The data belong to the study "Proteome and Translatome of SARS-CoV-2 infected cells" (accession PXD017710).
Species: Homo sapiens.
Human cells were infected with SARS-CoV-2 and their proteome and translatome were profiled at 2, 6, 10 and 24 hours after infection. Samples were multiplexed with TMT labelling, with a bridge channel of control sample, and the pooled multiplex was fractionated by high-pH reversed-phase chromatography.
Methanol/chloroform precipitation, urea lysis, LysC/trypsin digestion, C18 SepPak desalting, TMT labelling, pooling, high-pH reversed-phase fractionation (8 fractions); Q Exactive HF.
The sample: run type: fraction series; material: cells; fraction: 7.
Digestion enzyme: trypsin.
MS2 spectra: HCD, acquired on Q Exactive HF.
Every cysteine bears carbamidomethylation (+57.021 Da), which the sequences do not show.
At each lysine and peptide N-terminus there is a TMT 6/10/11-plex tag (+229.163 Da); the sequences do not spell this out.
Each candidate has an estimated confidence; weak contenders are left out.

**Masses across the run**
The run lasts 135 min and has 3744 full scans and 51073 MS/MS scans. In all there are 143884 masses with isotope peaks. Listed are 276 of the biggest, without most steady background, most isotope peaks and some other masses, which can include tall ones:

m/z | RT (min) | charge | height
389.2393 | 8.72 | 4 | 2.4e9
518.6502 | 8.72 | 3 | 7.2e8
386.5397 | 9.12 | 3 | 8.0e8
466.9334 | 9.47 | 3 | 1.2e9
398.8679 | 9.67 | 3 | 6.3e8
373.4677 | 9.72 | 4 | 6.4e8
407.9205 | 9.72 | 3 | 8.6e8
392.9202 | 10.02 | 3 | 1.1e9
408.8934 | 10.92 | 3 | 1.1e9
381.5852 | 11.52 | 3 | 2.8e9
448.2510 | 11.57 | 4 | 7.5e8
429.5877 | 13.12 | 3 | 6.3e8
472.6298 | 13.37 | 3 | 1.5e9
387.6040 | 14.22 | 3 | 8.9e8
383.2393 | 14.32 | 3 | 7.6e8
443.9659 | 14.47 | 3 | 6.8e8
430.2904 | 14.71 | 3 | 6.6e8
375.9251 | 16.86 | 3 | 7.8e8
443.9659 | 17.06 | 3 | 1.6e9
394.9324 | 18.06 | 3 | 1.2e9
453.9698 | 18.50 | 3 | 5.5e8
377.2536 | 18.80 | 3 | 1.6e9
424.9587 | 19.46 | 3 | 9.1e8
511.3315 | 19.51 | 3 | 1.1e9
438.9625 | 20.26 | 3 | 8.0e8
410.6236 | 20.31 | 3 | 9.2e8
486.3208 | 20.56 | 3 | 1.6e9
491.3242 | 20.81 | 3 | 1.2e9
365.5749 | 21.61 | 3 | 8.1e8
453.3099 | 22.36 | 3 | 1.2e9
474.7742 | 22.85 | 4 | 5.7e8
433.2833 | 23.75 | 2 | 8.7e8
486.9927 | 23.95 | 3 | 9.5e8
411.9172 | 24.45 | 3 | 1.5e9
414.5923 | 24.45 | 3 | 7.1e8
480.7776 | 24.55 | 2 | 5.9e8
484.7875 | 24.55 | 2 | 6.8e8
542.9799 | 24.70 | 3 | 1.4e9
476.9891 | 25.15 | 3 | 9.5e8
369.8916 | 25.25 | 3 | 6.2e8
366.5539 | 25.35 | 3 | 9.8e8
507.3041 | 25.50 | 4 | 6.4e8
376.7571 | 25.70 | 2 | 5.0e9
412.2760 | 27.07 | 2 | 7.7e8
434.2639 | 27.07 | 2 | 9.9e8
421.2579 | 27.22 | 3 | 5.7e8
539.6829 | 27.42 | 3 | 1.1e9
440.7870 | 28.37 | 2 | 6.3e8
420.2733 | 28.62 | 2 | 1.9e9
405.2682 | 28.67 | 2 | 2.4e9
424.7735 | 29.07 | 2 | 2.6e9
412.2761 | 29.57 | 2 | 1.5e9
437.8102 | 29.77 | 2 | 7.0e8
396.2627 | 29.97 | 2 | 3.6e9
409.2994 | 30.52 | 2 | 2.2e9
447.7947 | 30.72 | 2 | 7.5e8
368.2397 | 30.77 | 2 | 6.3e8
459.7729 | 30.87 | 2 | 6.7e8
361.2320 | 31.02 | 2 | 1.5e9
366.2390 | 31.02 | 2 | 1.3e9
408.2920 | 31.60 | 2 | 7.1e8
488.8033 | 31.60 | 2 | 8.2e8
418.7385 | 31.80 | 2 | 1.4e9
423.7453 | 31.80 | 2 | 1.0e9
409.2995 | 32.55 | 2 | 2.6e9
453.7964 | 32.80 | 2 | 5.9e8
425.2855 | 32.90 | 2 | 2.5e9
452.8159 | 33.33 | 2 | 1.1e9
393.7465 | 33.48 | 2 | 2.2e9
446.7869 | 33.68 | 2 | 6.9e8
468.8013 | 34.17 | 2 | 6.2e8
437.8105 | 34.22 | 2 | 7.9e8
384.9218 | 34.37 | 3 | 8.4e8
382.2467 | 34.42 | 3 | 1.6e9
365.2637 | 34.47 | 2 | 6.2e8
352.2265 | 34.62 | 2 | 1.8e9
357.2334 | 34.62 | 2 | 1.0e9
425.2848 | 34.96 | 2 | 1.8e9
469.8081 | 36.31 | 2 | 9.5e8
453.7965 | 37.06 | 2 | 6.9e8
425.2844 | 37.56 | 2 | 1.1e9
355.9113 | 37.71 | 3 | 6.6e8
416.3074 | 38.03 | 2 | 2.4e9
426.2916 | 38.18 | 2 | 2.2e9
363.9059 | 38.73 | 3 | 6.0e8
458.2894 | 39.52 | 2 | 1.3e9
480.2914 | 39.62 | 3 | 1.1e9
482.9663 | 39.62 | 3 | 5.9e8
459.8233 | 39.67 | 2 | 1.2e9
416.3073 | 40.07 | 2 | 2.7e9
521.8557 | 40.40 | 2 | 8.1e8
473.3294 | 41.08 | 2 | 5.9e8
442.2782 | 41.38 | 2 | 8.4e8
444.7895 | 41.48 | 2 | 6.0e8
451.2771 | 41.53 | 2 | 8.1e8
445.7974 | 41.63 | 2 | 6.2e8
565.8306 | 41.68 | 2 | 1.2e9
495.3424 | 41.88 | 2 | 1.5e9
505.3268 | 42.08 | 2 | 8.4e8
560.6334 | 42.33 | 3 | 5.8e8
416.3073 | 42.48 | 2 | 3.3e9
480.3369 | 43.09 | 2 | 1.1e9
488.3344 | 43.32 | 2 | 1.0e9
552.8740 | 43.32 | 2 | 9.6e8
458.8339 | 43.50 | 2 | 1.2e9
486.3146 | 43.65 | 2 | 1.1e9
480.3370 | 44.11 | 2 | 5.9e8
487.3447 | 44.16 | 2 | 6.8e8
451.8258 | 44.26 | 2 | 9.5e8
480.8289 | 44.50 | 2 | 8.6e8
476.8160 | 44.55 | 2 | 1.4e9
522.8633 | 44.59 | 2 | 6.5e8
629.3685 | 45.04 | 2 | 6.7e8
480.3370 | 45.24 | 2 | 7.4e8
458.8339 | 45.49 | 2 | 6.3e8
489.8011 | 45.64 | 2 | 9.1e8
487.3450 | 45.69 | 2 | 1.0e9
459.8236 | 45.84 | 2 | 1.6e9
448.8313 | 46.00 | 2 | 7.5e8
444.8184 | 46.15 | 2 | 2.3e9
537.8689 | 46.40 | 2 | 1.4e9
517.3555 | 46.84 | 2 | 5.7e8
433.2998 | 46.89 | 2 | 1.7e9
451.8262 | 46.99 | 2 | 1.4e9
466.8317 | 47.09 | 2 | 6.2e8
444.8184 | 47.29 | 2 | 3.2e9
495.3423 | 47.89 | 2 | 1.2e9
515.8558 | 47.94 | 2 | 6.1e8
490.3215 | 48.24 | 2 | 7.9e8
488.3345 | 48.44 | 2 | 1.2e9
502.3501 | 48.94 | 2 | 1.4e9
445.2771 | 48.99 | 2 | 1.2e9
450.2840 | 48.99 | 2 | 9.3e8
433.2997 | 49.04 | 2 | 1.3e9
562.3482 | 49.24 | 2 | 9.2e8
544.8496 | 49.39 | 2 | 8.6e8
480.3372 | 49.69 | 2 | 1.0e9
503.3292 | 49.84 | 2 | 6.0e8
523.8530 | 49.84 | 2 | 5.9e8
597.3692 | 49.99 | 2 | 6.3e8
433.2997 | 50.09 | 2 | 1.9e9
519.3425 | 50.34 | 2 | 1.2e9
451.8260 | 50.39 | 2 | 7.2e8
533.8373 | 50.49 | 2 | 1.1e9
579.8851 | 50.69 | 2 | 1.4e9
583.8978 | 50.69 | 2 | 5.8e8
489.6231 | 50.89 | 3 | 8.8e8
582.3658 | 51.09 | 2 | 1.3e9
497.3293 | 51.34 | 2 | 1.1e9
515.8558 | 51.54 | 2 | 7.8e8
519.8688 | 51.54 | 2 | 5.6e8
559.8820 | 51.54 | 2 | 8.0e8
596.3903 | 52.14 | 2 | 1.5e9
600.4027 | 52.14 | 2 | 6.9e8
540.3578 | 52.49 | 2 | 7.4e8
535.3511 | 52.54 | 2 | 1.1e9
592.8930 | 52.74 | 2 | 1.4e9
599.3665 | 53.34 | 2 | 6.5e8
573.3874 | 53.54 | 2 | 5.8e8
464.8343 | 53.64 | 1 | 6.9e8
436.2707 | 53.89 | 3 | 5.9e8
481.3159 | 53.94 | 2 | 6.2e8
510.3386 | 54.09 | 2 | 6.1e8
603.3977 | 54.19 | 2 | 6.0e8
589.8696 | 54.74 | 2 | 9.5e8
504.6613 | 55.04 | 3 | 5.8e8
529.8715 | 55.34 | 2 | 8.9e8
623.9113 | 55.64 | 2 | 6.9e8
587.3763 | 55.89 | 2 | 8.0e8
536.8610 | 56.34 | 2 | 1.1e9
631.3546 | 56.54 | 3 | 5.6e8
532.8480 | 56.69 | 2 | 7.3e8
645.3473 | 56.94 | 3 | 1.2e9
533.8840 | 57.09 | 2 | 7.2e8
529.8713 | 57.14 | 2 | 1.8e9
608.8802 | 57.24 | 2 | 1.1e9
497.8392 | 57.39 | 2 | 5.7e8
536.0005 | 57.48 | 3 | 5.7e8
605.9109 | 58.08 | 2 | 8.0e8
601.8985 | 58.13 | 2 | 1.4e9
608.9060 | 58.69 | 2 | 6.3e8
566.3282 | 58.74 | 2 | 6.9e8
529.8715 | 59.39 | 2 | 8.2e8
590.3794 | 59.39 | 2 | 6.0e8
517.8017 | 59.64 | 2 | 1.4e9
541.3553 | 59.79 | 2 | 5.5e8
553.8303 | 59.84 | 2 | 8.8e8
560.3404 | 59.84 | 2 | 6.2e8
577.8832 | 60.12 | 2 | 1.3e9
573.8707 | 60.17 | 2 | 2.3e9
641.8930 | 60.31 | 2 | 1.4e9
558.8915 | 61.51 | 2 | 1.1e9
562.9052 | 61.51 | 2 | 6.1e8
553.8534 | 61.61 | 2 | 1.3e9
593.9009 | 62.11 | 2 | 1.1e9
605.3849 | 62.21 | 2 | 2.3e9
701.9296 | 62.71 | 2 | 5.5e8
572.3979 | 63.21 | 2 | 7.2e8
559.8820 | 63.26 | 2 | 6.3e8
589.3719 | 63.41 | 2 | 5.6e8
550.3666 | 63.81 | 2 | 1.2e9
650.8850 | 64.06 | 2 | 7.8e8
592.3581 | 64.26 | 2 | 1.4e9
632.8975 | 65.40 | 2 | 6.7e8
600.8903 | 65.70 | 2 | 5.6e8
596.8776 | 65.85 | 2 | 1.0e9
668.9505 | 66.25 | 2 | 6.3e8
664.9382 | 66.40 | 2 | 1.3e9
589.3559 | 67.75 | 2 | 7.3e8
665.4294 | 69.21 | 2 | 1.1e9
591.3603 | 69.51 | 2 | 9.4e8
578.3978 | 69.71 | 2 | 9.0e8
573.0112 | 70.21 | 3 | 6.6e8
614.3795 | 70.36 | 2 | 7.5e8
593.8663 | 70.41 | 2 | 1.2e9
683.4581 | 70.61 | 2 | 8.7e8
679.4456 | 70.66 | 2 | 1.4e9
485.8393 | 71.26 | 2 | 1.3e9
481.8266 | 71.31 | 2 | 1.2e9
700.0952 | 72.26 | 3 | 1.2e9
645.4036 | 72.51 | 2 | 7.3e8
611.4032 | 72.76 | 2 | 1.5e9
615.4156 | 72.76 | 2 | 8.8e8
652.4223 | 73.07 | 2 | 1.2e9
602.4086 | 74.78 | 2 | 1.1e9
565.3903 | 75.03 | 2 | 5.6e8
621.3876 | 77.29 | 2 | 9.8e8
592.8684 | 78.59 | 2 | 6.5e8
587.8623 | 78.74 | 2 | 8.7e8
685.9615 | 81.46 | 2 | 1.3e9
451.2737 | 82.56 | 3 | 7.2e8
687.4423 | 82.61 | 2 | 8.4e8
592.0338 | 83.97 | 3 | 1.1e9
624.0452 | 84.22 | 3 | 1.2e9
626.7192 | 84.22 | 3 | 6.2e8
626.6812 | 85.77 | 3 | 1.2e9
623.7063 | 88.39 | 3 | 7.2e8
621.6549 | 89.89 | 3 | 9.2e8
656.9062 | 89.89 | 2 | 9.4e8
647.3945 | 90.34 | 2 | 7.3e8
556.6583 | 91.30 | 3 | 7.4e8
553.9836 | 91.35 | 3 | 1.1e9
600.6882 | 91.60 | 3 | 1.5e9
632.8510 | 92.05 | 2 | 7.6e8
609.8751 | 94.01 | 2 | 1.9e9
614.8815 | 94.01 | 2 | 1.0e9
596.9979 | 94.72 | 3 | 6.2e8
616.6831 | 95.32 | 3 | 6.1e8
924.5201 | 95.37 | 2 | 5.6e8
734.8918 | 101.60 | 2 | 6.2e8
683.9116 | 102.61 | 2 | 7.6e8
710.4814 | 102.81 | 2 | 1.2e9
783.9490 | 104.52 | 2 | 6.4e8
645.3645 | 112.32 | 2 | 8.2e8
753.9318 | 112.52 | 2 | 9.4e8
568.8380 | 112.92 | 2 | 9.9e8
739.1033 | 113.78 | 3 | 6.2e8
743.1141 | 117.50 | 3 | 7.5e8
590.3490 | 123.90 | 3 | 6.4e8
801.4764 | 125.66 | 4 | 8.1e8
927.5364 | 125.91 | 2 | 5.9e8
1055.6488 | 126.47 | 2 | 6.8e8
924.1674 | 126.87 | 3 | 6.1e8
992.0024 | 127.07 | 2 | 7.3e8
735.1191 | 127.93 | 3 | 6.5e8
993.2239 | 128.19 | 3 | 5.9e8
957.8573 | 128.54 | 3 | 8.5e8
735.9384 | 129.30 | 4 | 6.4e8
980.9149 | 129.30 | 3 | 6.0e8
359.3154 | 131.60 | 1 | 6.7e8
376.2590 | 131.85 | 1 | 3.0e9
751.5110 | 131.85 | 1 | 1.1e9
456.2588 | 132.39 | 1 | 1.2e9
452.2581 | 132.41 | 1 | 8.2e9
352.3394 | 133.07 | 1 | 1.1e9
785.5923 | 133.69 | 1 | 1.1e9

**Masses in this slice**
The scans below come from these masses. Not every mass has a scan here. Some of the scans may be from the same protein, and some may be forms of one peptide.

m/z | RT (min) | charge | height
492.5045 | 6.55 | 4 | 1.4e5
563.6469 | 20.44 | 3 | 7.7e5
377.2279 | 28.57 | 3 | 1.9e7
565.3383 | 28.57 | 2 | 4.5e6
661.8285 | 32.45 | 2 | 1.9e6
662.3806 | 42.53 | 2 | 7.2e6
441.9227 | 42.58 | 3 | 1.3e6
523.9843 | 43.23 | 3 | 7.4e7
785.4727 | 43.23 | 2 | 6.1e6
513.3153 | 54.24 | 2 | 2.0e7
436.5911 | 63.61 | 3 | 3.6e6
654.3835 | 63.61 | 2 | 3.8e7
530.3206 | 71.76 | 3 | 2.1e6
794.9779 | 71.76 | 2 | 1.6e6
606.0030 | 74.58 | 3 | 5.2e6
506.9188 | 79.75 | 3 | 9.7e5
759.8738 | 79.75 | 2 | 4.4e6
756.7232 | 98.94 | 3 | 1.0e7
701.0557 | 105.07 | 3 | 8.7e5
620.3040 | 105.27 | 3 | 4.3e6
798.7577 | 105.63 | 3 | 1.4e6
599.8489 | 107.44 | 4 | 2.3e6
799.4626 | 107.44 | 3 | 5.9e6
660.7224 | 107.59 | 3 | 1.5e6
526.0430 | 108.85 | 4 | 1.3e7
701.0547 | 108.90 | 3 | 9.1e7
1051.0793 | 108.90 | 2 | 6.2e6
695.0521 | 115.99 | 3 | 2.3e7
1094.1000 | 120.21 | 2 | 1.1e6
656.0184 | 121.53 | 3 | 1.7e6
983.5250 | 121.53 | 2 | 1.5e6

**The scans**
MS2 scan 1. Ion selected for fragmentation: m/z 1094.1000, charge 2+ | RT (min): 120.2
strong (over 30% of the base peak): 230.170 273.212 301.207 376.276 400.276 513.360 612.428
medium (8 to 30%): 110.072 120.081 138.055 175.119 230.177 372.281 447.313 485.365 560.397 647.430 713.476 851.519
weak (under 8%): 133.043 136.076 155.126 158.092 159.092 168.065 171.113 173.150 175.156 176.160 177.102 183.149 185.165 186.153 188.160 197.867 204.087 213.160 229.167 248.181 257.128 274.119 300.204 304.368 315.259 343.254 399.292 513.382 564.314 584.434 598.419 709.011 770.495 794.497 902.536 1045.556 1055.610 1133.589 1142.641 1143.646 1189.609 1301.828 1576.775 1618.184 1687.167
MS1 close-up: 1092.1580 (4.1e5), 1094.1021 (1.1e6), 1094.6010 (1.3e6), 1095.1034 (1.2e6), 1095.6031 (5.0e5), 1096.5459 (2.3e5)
Assigned peaks:
376.28 y1 +K
447.31 y2 +A
560.40 y3 +L
647.43 y4 +S
794.50 y5 +F
851.52 y6 +G
1055.61 y8 +GF
1142.64 y9 +S
301.21 b1 +A
400.28 b2 +V
513.36 b3 +L
612.43 b4 +V
713.48 b5 +T
770.50 b6 +G
1045.56 b8 +CD
1189.61 b10 +SG
273.21 a1
372.28 a2
485.37 a3
584.43 a4
185.17 int(VL-CO)
213.16 int(VL)
120.08 imm. F
133.04 imm. C(cam)
230.17 tag ion
1143.65 y9 M+1
Match: AVLVTGCDSGFGFSLAK
P(correct): 99%

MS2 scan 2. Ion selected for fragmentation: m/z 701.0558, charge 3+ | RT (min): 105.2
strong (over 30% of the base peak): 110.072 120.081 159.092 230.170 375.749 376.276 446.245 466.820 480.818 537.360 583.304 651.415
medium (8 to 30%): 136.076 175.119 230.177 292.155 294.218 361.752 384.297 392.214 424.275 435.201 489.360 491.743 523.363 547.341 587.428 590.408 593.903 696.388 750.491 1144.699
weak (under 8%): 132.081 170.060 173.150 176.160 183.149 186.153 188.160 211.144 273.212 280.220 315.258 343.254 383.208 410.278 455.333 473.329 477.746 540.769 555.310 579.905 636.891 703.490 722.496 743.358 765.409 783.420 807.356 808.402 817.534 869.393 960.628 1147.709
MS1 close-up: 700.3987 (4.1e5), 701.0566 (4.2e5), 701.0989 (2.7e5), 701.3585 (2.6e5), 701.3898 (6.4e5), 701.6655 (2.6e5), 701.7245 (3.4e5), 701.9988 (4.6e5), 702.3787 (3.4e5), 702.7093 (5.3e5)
Assigned peaks:
376.28 y1 +K
489.36 y2 +I
590.41 y3 +T
703.49 y4 +L
817.53 y5 +N
446.25 b2 +TD
583.30 b3 +H
292.16 b3++
696.39 b4 +L
783.42 b5 +S
392.21 b5++
765.41 b5-H2O
383.21 b5-H2O++
540.77 b7-H2O++
555.31 a3
110.07 imm. H
159.09 imm. W
230.17 tag ion
Match: TDHLSWEWNLTIK
P(correct): 99%

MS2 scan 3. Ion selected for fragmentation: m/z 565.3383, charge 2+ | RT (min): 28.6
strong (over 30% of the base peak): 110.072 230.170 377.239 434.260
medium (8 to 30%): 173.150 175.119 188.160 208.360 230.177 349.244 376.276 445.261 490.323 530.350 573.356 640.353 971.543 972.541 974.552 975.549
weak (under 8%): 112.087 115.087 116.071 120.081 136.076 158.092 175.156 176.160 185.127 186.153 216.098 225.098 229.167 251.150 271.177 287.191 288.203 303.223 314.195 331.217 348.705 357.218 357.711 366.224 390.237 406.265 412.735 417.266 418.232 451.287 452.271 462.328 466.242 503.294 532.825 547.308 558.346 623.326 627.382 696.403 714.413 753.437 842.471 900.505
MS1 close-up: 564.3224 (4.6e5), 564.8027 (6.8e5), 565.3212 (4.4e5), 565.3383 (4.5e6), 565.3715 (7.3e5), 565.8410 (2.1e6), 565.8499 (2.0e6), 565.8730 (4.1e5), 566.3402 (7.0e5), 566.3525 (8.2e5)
Assigned peaks:
175.12 y1 +R
288.20 y2 +L
503.29 y4 +SQ
640.35 y5 +H
753.44 y6 +I
377.24 b1 +F
490.32 b2 +I
627.38 b3 +H
714.41 b4 +S
357.71 b4++
842.47 b5 +Q
158.09 y1-NH3
271.18 y2-NH3
623.33 y5-NH3
696.40 b4-H2O
348.71 b4-H2O++
412.74 b5-H2O++
349.24 a1
462.33 a2
466.24 int(IHSQ)
110.07 imm. H
112.09 imm. R-NH3
120.08 imm. F
230.17 tag ion
Match: FIHSQLR
P(correct): 99%

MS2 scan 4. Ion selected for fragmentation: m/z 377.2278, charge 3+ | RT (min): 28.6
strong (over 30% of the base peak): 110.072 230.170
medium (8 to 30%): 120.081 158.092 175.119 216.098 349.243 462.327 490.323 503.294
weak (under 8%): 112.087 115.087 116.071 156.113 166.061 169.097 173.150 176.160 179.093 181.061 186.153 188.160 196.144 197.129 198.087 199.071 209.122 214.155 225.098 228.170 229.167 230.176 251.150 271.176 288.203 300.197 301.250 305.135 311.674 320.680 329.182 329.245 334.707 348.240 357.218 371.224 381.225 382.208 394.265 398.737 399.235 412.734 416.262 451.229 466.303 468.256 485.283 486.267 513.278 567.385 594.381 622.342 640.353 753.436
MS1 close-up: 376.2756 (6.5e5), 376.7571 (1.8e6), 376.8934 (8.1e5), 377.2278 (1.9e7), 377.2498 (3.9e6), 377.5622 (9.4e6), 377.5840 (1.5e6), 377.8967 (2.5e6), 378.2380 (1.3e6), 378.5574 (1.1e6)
Same neutral mass as scan 3, at another charge and at about the same time. The peaks in common include that scan's b2, y1, y2, y4, y5 and y6.
Assigned peaks:
175.12 y1 +R
288.20 y2 +L
416.26 y3 +Q
503.29 y4 +S
640.35 y5 +H
320.68 y5++
753.44 y6 +I
490.32 b2 +FI
158.09 y1-NH3
271.18 y2-NH3
399.24 y3-NH3
485.28 y4-H2O
486.27 y4-NH3
622.34 y5-H2O
311.67 y5-H2O++
412.73 b5-H2O++
349.24 a1
462.33 a2
371.22 prec-H2O+++
198.09 int(SQ-H2O)
216.10 int(SQ)
225.10 int(HS)
251.15 int(IH)
329.18 int(SQL)
110.07 imm. H
112.09 imm. R-NH3
120.08 imm. F
230.17 tag ion
Match: FIHSQLR
P(correct): 99%

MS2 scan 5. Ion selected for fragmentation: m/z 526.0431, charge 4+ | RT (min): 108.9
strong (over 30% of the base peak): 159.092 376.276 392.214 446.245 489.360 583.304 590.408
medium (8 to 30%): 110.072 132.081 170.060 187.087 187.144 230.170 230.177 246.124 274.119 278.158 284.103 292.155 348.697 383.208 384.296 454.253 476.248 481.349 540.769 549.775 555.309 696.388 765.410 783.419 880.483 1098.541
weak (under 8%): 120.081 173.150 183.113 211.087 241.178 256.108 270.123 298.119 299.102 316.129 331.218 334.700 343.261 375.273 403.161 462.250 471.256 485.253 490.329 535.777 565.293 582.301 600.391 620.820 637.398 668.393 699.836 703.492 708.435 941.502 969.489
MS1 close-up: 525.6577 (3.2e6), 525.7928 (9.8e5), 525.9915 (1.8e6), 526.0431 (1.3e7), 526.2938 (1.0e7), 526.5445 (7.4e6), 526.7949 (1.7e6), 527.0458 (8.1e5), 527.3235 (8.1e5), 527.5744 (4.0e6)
Same neutral mass as scan 2, in a different charge state, but 4 min later. The peaks in common include that scan's b3++, b4, b5, b5++, y1, y2, y3 and y4.
Assigned peaks:
376.28 y1 +K
489.36 y2 +I
590.41 y3 +T
703.49 y4 +L
331.22 b1 +T
446.25 b2 +D
583.30 b3 +H
292.16 b3++
696.39 b4 +L
348.70 b4++
783.42 b5 +S
392.21 b5++
485.25 b6++ +W
1098.54 b7 +E
549.78 b7++
699.84 b9++ +WN
565.29 b3-H2O
765.41 b5-H2O
383.21 b5-H2O++
476.25 b6-H2O++
540.77 b7-H2O++
555.31 a3
668.39 a4
246.12 int(SW-CO)
256.11 int(SW-H2O)
274.12 int(SW)
298.12 int(WE-H2O)
316.13 int(WE)
403.16 int(SWE)
110.07 imm. H
159.09 imm. W
230.17 tag ion
Match: TDHLSWEWNLTIK
P(correct): 99%

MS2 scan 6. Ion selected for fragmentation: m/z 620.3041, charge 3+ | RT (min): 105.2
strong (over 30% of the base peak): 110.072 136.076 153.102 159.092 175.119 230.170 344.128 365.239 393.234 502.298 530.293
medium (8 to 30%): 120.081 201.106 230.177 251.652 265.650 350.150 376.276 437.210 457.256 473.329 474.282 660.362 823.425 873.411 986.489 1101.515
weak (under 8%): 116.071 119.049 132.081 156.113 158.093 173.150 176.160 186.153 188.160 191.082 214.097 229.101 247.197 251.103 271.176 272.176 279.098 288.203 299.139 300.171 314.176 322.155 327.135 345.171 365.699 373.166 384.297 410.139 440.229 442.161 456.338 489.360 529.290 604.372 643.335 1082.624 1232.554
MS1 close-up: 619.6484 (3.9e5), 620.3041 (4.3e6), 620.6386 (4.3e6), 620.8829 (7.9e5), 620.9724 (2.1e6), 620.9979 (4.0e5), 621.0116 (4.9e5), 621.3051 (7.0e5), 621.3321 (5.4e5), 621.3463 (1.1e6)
Assigned peaks:
175.12 y1 +R
288.20 y2 +L
474.28 y3 +W
660.36 y4 +W
823.43 y5 +Y
986.49 y6 +Y
1101.52 y7 +D
1232.55 y8 +M
393.23 b1 +Y
530.29 b2 +H
265.65 b2++
314.18 b3++ +P
873.41 b5 +MD
437.21 b5++
158.09 y1-NH3
271.18 y2-NH3
457.26 y3-NH3
643.34 y4-NH3
365.24 a1
502.30 a2
201.11 int(PM-CO)
229.10 int(PM)
251.10 int(DY-CO)
272.18 int(WL-CO)
279.10 int(DY)
299.14 int(YY-CO)
300.17 int(WL)
322.16 int(YW-CO)
327.14 int(YY)
344.13 int(PMD)
345.17 int(WW-CO)
350.15 int(YW)
373.17 int(WW)
410.14 int(MDY)
442.16 int(DYY)
110.07 imm. H
136.08 imm. Y
159.09 imm. W
230.17 tag ion
Match: YHPMDYYWWLR
P(correct): 99%

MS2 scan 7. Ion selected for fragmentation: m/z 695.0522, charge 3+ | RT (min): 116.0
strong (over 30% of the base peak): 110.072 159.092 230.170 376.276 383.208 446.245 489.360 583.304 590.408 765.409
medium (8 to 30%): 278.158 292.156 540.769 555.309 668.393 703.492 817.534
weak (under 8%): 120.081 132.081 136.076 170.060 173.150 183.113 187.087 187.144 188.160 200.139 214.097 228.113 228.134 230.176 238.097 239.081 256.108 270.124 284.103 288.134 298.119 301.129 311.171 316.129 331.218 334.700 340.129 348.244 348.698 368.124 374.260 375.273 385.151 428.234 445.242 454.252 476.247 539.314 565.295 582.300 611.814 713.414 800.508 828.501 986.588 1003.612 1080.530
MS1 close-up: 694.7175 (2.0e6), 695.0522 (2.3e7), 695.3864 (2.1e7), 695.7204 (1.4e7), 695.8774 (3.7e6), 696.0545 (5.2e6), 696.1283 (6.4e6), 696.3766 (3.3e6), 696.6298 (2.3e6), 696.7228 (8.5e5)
Compared with scan 5, the neutral mass is about 18.01 Da lighter. Shared peaks include scan 5's b2, b3, b3++, b4++, y1, y2, y3 and y4. Shifted by that mass, divided by the ion's charge: scan 5's b5 to 765.41, b5++ to 383.21, b6++ to 476.25, b7 to 1080.53, b7++ to 540.77.
Assigned peaks:
376.28 y1 +K
489.36 y2 +I
590.41 y3 +T
703.49 y4 +L
817.53 y5 +N
1003.61 y6 +W
331.22 b1 +T
446.25 b2 +D
583.30 b3 +H
292.16 b3++
348.70 b4++ +L
765.41 b5 +S[-18.0106]
383.21 b5++
476.25 b6++ +W
1080.53 b7 +E
540.77 b7++
800.51 y5-NH3
986.59 y6-NH3
428.23 b2-H2O
565.30 b3-H2O
555.31 a3
183.11 int(LS[-18.0106])
200.14 int(NL-CO)
228.11 int(S[-18.0106]W-CO)
228.13 int(NL)
238.10 int(S[-18.0106]W-H2O)
256.11 int(S[-18.0106]W)
288.13 int(WE-CO)
298.12 int(WE-H2O)
301.13 int(WN)
316.13 int(WE)
385.15 int(S[-18.0106]WE)
110.07 imm. H
159.09 imm. W
230.17 tag ion
Match: TDHLS[-18.0106]WEWNLTIK
P(correct): 90%

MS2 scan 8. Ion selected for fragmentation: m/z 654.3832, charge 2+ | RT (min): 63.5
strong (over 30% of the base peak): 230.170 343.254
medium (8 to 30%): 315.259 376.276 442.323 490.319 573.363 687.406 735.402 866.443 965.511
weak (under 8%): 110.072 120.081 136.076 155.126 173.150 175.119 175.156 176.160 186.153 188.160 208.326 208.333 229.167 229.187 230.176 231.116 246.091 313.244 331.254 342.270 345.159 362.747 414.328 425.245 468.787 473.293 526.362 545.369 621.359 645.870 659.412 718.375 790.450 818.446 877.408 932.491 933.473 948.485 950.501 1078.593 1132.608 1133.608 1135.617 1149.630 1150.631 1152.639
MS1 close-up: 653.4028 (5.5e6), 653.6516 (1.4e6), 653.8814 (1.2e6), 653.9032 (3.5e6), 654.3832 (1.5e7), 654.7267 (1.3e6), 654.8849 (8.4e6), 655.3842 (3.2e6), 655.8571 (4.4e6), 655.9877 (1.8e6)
Assigned peaks:
376.28 y1 +K
490.32 y2 +N
621.36 y3 +M
735.40 y4 +N
866.44 y5 +M
965.51 y6 +V
343.25 b1 +I
442.32 b2 +V
573.36 b3 +M
687.41 b4 +N
818.45 b5 +M
932.49 b6 +N
473.29 y2-NH3
718.38 y4-NH3
948.49 y6-NH3
315.26 a1
414.33 a2
545.37 a3
659.41 a4
790.45 a5
645.87 prec-NH3++
231.12 int(VM)
246.09 int(MN)
345.16 int(VMN)
230.17 tag ion
Match: IVMNMNK
P(correct): 99%

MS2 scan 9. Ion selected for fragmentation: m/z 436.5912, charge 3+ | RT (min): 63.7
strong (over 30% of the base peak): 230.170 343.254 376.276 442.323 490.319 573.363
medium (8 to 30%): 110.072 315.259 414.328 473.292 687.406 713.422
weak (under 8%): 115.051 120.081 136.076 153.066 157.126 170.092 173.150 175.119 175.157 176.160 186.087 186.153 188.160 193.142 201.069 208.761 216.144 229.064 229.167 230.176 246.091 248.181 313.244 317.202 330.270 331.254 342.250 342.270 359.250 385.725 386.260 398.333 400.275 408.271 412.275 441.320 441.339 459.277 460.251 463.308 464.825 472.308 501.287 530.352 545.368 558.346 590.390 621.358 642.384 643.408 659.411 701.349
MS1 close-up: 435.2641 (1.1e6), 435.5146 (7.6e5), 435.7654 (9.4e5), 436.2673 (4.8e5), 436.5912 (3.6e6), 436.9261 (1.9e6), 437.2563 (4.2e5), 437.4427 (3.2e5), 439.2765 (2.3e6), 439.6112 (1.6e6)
Same neutral mass as scan 8, at another charge and at about the same time. Recurring here: that scan's b1, b2, b3, b4, y1, y2 and y3.
Assigned peaks:
376.28 y1 +K
490.32 y2 +N
621.36 y3 +M
343.25 b1 +I
442.32 b2 +V
573.36 b3 +M
687.41 b4 +N
359.25 y1-NH3
472.31 y2-H2O
473.29 y2-NH3
315.26 a1
414.33 a2
545.37 a3
659.41 a4
246.09 int(MN)
230.17 tag ion
Match: IVMNMNK
P(correct): 99%

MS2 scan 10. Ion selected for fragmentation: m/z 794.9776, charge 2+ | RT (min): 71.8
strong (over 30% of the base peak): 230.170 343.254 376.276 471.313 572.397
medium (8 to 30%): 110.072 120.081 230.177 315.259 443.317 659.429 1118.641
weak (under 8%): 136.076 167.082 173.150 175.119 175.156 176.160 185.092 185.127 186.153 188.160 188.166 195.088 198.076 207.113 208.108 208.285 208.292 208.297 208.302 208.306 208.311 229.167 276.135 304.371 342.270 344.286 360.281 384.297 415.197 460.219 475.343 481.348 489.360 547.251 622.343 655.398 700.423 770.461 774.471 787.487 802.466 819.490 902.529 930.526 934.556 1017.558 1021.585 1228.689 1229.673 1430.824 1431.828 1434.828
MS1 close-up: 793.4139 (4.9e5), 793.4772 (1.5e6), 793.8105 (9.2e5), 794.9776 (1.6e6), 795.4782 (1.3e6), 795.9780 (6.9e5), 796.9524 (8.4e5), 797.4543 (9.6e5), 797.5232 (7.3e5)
Assigned peaks:
376.28 y1 +K
475.34 y2 +V
572.40 y3 +P
659.43 y4 +S
787.49 y5 +Q
934.56 y6 +F
1021.59 y7 +S
1118.64 y8 +P
343.25 b1 +I
471.31 b2 +Q
655.40 b4 +PS
802.47 b5 +F
930.53 b6 +Q
1017.56 b7 +S
770.46 y5-NH3
1228.69 y9-H2O
1229.67 y9-NH3
315.26 a1
443.32 a2
774.47 a5
902.53 a6
167.08 int(PS-H2O)
185.09 int(PS)
276.14 int(FQ)
460.22 int(QPSF)
547.25 int(PSFQS)
120.08 imm. F
230.17 tag ion
Match: IQPSFQSPVK
P(correct): 99%

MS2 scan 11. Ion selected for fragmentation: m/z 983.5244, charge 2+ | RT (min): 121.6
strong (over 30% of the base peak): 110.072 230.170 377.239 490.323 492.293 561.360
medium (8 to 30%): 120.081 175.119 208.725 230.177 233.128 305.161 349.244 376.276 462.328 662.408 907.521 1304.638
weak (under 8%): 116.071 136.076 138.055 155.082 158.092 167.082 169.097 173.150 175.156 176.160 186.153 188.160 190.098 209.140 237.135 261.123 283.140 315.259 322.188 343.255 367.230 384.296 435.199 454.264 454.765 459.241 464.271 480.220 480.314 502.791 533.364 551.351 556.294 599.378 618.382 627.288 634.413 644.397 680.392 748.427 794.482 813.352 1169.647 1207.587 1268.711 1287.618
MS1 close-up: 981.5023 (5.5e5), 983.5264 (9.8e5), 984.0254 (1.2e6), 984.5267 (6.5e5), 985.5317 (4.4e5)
Assigned peaks:
175.12 y1 +R
322.19 y2 +F
492.29 y4 +AV
1207.59 y11
1304.64 y12 +P
377.24 b1 +F
490.32 b2 +L
561.36 b3 +A
662.41 b4 +T
158.09 y1-NH3
305.16 y2-NH3
1287.62 y12-NH3
644.40 b4-H2O
349.24 a1
462.33 a2
533.36 a3
634.41 a4
480.22 int(PPNGN)
627.29 int(PPNGNF)
120.08 imm. F
230.17 tag ion
Match: FLATPPNGNFADAVFR
P(correct): 99%

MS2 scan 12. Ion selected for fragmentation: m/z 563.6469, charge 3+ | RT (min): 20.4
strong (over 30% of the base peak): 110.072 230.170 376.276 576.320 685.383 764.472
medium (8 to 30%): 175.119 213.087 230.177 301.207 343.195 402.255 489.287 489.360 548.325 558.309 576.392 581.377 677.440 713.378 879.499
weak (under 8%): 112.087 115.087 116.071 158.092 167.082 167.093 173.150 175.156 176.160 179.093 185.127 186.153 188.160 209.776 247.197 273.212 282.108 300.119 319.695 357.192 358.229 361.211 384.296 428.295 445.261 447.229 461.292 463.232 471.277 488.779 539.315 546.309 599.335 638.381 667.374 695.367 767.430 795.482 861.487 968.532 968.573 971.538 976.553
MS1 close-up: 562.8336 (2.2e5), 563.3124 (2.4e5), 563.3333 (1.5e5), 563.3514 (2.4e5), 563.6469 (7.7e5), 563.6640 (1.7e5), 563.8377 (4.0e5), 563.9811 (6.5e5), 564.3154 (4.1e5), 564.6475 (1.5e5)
Assigned peaks:
376.28 y1 +K
489.36 y2 +L
576.39 y3 +S
677.44 y4 +T
764.47 y5 +S
879.50 y6 +N[+0.9840]
976.55 y7 +P
488.78 y7++
301.21 b1 +A
402.26 b2 +T
489.29 b3 +S
576.32 b4 +S
713.38 b5 +H
357.19 b5++
463.23 b7++ +PN[+0.9840]
861.49 y6-H2O
471.28 b3-H2O
558.31 b4-H2O
695.37 b5-H2O
273.21 a1
461.29 a3
548.33 a4
685.38 a5
213.09 int(PN[+0.9840])
282.11 int(PN[+0.9840]S-H2O)
300.12 int(PN[+0.9840]S)
110.07 imm. H
230.17 tag ion
Match: ATSSHPN[+0.9840]STSLK
P(correct): 99%

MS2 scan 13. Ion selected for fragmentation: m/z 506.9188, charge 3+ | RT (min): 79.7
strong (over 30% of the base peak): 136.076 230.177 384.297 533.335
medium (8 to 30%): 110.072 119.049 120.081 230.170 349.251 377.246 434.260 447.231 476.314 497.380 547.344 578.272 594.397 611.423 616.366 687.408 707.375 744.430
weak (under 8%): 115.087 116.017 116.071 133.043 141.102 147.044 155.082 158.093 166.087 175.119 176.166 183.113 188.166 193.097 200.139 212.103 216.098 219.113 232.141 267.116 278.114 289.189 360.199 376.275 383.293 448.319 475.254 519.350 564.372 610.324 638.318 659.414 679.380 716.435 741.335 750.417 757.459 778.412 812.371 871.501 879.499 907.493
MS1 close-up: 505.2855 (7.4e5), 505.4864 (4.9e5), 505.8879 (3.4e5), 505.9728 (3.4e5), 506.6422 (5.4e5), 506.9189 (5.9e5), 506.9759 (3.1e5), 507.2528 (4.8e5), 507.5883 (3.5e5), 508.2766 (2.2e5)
Assigned peaks:
175.12 y1 +R
232.14 y2 +G
360.20 y3 +Q
447.23 y4 +S
578.27 y5 +M
741.34 y6 +Y
812.37 y7 +A
434.26 b2 +FG
547.34 b3 +L
707.38 b4 +C
778.41 b5 +A
158.09 y1-NH3
519.35 a3
679.38 a4
750.42 a5
120.08 imm. F
133.04 imm. C(cam)
136.08 imm. Y
230.17 tag ion
Match: FGLCAYMSQGR
P(correct): 99%

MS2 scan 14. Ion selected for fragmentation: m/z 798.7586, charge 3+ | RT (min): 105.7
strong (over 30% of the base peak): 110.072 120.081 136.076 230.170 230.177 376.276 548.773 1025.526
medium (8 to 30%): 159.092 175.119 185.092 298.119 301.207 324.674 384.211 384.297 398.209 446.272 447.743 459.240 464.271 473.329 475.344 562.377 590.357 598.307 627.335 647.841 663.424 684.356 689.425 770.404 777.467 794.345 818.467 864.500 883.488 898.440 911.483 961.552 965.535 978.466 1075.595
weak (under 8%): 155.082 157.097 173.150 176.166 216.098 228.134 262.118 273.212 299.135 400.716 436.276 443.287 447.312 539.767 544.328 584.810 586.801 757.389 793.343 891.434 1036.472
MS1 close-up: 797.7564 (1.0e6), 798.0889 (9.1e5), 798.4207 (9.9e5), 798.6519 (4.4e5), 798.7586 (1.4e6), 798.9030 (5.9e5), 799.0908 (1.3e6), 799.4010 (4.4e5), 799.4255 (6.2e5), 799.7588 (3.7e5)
Assigned peaks:
376.28 y1 +K
475.34 y2 +V
562.38 y3 +S
663.42 y4 +T
777.47 y5 +N
864.50 y6 +S
961.55 y7 +P
1075.60 y9 +GG
301.21 b1 +A
464.27 b2 +Y
627.34 b3 +Y
684.36 b4 +G
911.48 b6 +NI
1025.53 b7 +N
273.21 a1
436.28 a2
883.49 a6
155.08 int(GP)
157.10 int(PS-CO)
185.09 int(PS)
216.10 int(NT)
228.13 int(NI)
262.12 int(NF)
299.14 int(PSN)
120.08 imm. F
136.08 imm. Y
230.17 tag ion
Match: AYYGNINFFGGPSNTSVK
P(correct): 99%

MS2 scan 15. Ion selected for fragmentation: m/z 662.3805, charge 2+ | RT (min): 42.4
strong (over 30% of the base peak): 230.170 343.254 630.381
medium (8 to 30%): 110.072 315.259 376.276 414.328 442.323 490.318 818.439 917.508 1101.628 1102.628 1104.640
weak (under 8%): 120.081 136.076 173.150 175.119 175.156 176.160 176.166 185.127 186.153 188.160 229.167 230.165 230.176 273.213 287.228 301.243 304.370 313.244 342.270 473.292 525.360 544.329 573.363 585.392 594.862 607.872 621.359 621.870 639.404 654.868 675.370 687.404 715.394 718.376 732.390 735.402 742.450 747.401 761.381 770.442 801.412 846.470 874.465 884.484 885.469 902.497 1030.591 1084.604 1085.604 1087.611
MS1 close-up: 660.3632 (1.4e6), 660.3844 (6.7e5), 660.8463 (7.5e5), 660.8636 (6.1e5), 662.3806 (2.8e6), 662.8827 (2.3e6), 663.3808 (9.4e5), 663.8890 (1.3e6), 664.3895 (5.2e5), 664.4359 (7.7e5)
Compared with scan 8, this peptide measures about 15.99 Da heavier. The peaks in common include scan 8's b1, b2, y1, y2, y3 and y4.
Assigned peaks:
376.28 y1 +K
490.32 y2 +N
621.36 y3 +M
735.40 y4 +N
343.25 b1 +I
442.32 b2 +V
473.29 y2-NH3
718.38 y4-NH3
818.44 y5-CH4SO
917.51 y6-CH4SO
525.36 b3-CH4SO
639.40 b4-CH4SO
770.44 b5-CH4SO
884.48 b6-CH4SO
315.26 a1
414.33 a2
630.38 prec-CH4SO++
230.17 tag ion
Match: IVM[+15.9949]NMNK
P(correct): 98%

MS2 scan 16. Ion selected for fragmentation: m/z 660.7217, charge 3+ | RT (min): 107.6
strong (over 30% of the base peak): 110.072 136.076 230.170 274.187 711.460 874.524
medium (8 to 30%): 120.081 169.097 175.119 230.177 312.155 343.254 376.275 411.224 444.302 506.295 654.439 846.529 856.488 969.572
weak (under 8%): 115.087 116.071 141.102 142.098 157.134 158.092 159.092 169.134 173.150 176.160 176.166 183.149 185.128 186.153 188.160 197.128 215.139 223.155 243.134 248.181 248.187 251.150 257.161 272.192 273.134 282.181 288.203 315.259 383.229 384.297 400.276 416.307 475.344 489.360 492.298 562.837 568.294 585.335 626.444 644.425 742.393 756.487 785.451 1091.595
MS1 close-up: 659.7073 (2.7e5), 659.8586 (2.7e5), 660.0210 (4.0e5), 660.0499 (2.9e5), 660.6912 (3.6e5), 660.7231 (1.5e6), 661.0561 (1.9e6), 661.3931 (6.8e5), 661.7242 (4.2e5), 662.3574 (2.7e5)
Assigned peaks:
175.12 y1 +R
274.19 y2 +V
585.34 y5 +PVD
785.45 y7 +SL
856.49 y8 +A
969.57 y9 +L
343.25 b1 +L
444.30 b2 +T
654.44 b4 +PL
711.46 b5 +G
874.52 b6 +Y
506.30 b7++ +H
562.84 b8++ +L
158.09 y1-NH3
257.16 y2-NH3
315.26 a1
416.31 a2
626.44 a4
846.53 a6
157.13 int(LA-CO)
169.13 int(PV-CO)
185.13 int(LA)
197.13 int(PV)
223.16 int(HL-CO)
251.15 int(HL)
312.16 int(PVD)
411.22 int(PVDV)
110.07 imm. H
136.08 imm. Y
230.17 tag ion
Match: LTPLGYHLASLPVDVR
P(correct): 99%

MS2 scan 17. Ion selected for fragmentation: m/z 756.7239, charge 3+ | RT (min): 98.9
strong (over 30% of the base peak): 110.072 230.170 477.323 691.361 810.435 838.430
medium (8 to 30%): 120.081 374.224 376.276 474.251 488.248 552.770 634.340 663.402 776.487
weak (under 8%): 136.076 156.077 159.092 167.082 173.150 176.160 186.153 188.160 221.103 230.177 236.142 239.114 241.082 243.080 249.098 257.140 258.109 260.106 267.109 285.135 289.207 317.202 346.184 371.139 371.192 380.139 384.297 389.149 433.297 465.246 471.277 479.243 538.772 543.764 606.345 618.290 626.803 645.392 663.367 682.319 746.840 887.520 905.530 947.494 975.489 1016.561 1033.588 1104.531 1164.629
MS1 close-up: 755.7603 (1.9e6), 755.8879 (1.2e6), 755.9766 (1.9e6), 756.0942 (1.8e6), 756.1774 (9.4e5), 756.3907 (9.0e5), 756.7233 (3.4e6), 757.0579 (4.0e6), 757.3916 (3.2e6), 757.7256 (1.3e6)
Assigned peaks:
376.28 y1 +K
477.32 y2 +T
663.40 y3 +W
776.49 y4 +L
905.53 y5 +E
1033.59 y6 +Q
1164.63 y7 +M
317.20 b1 +S
374.22 b2 +G
471.28 b3 +P
634.34 b4 +Y
691.36 b5 +G
838.43 b6 +F
975.49 b7 +H
488.25 b7++
1104.53 b8 +E
552.77 b8++
618.29 b9++ +M
682.32 b10++ +Q
746.84 b11++ +E
645.39 y3-H2O
887.52 y5-H2O
1016.56 y6-NH3
479.24 b7-H2O++
543.76 b8-H2O++
289.21 a1
606.35 a4
663.37 a5
810.44 a6
947.49 a7
239.11 int(HE-CO)
249.10 int(HE-H2O)
257.14 int(FH-CO)
258.11 int(QE)
260.11 int(MQ)
267.11 int(HE)
285.14 int(FH)
371.14 int(EMQ-H2O)
371.19 int(QEL)
389.15 int(EMQ)
110.07 imm. H
120.08 imm. F
136.08 imm. Y
159.09 imm. W
230.17 tag ion
Match: SGPYGFHEMQELWTK
P(correct): 99%

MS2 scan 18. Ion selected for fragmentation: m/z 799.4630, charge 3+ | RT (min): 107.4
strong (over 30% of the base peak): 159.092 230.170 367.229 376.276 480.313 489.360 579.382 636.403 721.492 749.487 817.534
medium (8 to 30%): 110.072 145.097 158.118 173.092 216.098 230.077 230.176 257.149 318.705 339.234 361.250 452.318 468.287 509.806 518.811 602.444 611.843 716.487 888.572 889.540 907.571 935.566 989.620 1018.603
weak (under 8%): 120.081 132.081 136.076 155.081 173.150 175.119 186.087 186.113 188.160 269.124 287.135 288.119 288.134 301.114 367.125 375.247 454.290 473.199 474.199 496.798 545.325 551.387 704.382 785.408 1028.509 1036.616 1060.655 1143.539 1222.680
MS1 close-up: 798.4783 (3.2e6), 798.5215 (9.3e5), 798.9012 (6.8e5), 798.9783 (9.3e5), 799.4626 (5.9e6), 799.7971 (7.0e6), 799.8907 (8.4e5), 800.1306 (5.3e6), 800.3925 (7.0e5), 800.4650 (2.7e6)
Assigned peaks:
376.28 y1 +K
489.36 y2 +L
602.44 y3 +L
716.49 y4 +N
817.53 y5 +T
888.57 y6 +A
989.62 y7 +T
1060.66 y8 +A
367.23 b1 +H
480.31 b2 +L
579.38 b3 +V
636.40 b4 +G
318.71 b4++
749.49 b5 +L
375.25 b5++
935.57 b6 +W
468.29 b6++
1036.62 b7 +T
518.81 b7++
1222.68 b9 +AD
611.84 b9++
704.38 b11++ +NA
1018.60 b7-H2O
509.81 b7-H2O++
545.33 b8-H2O++
339.23 a1
452.32 a2
551.39 a3
721.49 a5
907.57 a6
145.10 int(TA-CO)
155.08 int(TA-H2O)
173.09 int(TA)
186.09 int(NA)
216.10 int(TN)
230.08 int(DN)
269.12 int(NAT-H2O)
287.14 int(NAT)
288.12 int(TAD)
288.13 int(WT)
301.11 int(ADN)
474.20 int(WTAD)
110.07 imm. H
159.09 imm. W
230.17 tag ion
Match: HLVGLWTADNATATNLLK
P(correct): 99%

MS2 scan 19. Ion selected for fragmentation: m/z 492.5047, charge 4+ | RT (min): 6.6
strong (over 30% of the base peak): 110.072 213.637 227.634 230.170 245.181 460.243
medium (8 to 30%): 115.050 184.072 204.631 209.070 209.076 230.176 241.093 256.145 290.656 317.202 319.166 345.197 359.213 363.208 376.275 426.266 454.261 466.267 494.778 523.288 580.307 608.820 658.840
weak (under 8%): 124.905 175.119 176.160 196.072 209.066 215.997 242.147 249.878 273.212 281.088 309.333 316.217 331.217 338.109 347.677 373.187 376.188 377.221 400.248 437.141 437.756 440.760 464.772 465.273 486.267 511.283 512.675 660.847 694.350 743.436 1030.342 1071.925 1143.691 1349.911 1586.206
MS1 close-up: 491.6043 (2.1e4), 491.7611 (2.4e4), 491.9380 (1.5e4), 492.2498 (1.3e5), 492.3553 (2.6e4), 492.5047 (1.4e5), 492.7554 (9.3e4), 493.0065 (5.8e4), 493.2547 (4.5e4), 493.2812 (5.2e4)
Assigned peaks:
376.28 y1 +K
437.76 y7++
466.27 y8++ +G
494.78 y9++ +G
523.29 y10++ +G
608.82 y13++ +GGG
317.20 b1 +S
454.26 b2 +H
227.63 b2++
511.28 b3 +G
256.15 b3++
580.31 b4 +S[-18.0106]
290.66 b4++
319.17 b5++ +G
694.35 b6 +G
347.68 b6++
376.19 b7++ +G
743.44 y5-NH3
486.27 y9-NH3++
426.27 a2
184.07 int(GS[-18.0106]G)
241.09 int(GS[-18.0106]GG)
110.07 imm. H
230.17 tag ion
Match: SHGS[-18.0106]GGGGGGGGGGGGGNRK
P(correct): 90%

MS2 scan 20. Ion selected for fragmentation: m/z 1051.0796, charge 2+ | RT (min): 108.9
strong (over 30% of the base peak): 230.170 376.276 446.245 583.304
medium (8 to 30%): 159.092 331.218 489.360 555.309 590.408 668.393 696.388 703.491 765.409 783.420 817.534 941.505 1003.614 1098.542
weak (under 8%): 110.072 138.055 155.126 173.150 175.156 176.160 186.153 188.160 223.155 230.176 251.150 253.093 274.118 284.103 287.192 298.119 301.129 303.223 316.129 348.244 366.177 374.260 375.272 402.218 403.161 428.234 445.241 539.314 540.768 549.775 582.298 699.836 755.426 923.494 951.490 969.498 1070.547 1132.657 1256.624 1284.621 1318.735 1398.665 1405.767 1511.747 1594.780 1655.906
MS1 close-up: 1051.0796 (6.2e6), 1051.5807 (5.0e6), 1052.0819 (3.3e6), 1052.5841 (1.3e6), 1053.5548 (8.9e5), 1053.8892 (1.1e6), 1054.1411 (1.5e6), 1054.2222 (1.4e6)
The same neutral mass as scan 2, at another charge, but 4 min later. Shared peaks include that scan's b3, b4, b5, y1, y2, y3, y4 and y5.
Assigned peaks:
376.28 y1 +K
489.36 y2 +I
590.41 y3 +T
703.49 y4 +L
817.53 y5 +N
1003.61 y6 +W
1132.66 y7 +E
1318.74 y8 +W
1405.77 y9 +S
1655.91 y11 +HL
331.22 b1 +T
446.25 b2 +D
583.30 b3 +H
696.39 b4 +L
783.42 b5 +S
969.50 b6 +W
1098.54 b7 +E
549.78 b7++
1284.62 b8 +W
1398.67 b9 +N
699.84 b9++
1511.75 b10 +L
428.23 b2-H2O
765.41 b5-H2O
951.49 b6-H2O
540.77 b7-H2O++
1594.78 b11-H2O
303.22 a1
555.31 a3
668.39 a4
755.43 a5
941.51 a6
1070.55 a7
1256.62 a8
223.16 int(HL-CO)
251.15 int(HL)
253.09 int(DH)
274.12 int(SW)
298.12 int(WE-H2O)
301.13 int(WN)
316.13 int(WE)
366.18 int(DHL)
403.16 int(SWE)
110.07 imm. H
159.09 imm. W
230.17 tag ion
Match: TDHLSWEWNLTIK
P(correct): 99%

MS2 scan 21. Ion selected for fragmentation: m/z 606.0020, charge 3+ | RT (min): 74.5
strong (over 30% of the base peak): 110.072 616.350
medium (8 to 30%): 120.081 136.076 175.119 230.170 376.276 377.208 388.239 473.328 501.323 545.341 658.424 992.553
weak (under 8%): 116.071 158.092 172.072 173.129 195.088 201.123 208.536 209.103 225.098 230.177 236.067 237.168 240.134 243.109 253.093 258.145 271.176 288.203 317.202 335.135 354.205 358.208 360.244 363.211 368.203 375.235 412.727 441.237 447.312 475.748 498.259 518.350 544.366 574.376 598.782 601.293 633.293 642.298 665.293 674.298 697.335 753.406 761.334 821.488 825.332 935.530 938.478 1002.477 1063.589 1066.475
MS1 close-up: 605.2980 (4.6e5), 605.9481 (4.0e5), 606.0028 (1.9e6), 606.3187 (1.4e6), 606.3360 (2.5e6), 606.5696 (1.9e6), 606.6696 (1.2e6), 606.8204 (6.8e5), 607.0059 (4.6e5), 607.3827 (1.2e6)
Assigned peaks:
175.12 y1 +R
288.20 y2 +L
375.24 y3 +S
545.34 y5 +GI
658.42 y6 +I
821.49 y7 +Y
935.53 y8 +N
992.55 y9 +G
1063.59 y10 +A
317.20 b1 +S
388.24 b2 +A
501.32 b3 +I
616.35 b4 +D
753.41 b5 +H
377.21 b5++
412.73 b6++ +A
441.24 b7++ +G
498.26 b8++ +N
158.09 y1-NH3
271.18 y2-NH3
358.21 y3-NH3
368.20 b5-H2O++
360.24 a2
473.33 a3
172.07 int(GN)
173.13 int(IS-CO)
201.12 int(IS)
209.10 int(HA)
225.10 int(DH-CO)
240.13 int(GIS-H2O)
243.11 int(AGN)
253.09 int(DH)
258.15 int(GIS)
335.14 int(GNY)
110.07 imm. H
136.08 imm. Y
230.17 tag ion
Match: SAIDHAGNYIGISLR
P(correct): 99%

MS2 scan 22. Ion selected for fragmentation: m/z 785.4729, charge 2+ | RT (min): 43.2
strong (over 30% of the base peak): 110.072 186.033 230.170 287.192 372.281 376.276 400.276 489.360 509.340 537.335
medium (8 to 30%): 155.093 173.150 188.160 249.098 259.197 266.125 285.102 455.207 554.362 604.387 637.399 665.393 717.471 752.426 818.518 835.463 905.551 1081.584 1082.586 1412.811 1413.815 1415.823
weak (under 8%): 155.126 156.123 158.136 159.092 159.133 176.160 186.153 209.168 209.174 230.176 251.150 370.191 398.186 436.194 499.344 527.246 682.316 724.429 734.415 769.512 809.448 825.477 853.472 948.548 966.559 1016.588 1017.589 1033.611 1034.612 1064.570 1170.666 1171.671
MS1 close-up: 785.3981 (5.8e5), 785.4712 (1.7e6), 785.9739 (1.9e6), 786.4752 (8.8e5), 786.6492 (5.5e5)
Assigned peaks:
376.28 y1 +K
489.36 y2 +L
604.39 y3 +D
717.47 y4 +I
818.52 y5 +T
905.55 y6 +S
1033.61 y7 +Q
1170.67 y8 +H
287.19 b1 +G
400.28 b2 +I
537.34 b3 +H
665.39 b4 +Q
752.43 b5 +S
853.47 b6 +T
966.56 b7 +I
1081.58 b8 +D
1016.59 y7-NH3
734.42 b5-H2O
835.46 b6-H2O
948.55 b7-H2O
259.20 a1
372.28 a2
509.34 a3
637.40 a4
724.43 a5
825.48 a6
251.15 int(IH)
266.13 int(HQ)
110.07 imm. H
230.17 tag ion
1017.59 y7-NH3 M+1
1082.59 b8 M+1
1171.67 y8 M+1
Match: GIHQSTIDLK
P(correct): 99%

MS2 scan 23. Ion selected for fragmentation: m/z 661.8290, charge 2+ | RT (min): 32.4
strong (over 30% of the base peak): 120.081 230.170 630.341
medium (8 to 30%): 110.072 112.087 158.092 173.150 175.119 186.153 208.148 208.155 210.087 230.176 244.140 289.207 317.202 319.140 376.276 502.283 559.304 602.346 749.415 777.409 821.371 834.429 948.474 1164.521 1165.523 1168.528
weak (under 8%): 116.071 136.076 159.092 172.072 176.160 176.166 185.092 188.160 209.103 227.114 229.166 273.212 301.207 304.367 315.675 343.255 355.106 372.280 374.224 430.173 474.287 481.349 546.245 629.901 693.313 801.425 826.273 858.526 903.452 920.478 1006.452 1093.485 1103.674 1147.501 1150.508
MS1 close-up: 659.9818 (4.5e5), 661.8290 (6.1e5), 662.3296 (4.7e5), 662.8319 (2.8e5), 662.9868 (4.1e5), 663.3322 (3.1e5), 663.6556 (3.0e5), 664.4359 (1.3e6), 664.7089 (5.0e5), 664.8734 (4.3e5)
Assigned peaks: no assignments
Match: none found

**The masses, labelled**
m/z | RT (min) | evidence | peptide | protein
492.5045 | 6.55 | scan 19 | SHGS[-18.0106]GGGGGGGGGGGGGNRK | DHX57
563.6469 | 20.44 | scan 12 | ATSSHPN[+0.9840]STSLK | TRIM25
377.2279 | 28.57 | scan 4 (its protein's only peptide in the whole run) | FIHSQLR | TRAM2 (rests on one peptide)
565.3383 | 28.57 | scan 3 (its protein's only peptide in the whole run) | FIHSQLR | TRAM2 (rests on one peptide)
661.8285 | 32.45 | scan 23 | not assigned | -
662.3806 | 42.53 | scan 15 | IVM[+15.9949]NMNK | HSD17B12
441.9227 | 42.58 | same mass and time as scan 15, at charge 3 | IVM[+15.9949]NMNK | HSD17B12
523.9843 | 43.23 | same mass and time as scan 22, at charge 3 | GIHQSTIDLK | TRIM25
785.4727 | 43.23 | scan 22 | GIHQSTIDLK | TRIM25
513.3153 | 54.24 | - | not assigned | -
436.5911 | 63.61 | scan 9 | IVMNMNK | HSD17B12
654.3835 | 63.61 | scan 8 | IVMNMNK | HSD17B12
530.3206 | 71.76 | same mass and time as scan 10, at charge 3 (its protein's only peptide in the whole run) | IQPSFQSPVK | PXDC1 (rests on one peptide)
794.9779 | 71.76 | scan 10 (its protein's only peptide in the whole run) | IQPSFQSPVK | PXDC1 (rests on one peptide)
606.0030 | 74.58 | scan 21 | SAIDHAGNYIGISLR | DNAJC13
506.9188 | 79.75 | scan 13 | FGLCAYMSQGR | VARS1
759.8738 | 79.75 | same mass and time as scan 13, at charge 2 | FGLCAYMSQGR | VARS1
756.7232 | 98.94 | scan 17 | SGPYGFHEMQELWTK | DNAJC13
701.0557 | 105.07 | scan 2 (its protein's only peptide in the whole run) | TDHLSWEWNLTIK | ARHGDIA (rests on one peptide)
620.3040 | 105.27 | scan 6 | YHPMDYYWWLR | BDH1
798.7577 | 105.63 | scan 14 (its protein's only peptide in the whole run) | AYYGNINFFGGPSNTSVK | POLE2 (rests on one peptide)
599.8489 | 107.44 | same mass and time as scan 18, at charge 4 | HLVGLWTADNATATNLLK | DNAJC13
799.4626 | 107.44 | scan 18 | HLVGLWTADNATATNLLK | DNAJC13
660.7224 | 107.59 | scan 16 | LTPLGYHLASLPVDVR | DHX57
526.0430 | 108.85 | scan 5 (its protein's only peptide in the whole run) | TDHLSWEWNLTIK | ARHGDIA (rests on one peptide)
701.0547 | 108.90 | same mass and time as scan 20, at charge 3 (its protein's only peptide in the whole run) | TDHLSWEWNLTIK | ARHGDIA (rests on one peptide)
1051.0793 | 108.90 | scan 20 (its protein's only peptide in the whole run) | TDHLSWEWNLTIK | ARHGDIA (rests on one peptide)
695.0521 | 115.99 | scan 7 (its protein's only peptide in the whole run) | TDHLS[-18.0106]WEWNLTIK | ARHGDIA (rests on one peptide)
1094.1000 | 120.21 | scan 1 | AVLVTGCDSGFGFSLAK | BDH1
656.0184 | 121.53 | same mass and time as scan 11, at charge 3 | FLATPPNGNFADAVFR | DNAJC13
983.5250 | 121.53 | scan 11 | FLATPPNGNFADAVFR | DNAJC13

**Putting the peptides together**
- Scans 1 and 6: 2 peptides of D-beta-hydroxybutyrate dehydrogenase, mitochondrial (BDH1, Q02338). These scans cover residues 57-73 and 315-325 of its 343 residues.
- Scans 11, 17, 18 and 21: 4 peptides of DnaJ homolog subfamily C member 13 (DNAJC13, O75165). These scans cover residues 193-207, 361-376, 636-653 and 986-1000 of its 2243 residues.
- Scans 12 and 22: 2 peptides of E3 ubiquitin/ISG15 ligase TRIM25 (TRIM25, Q14258). These scans cover residues 336-345 and 426-437 of its 630 residues.
- Scans 16 and 19: 2 peptides of Putative ATP-dependent RNA helicase DHX57 (DHX57, Q6P158). These scans cover residues 33-52 and 1052-1067 of its 1386 residues.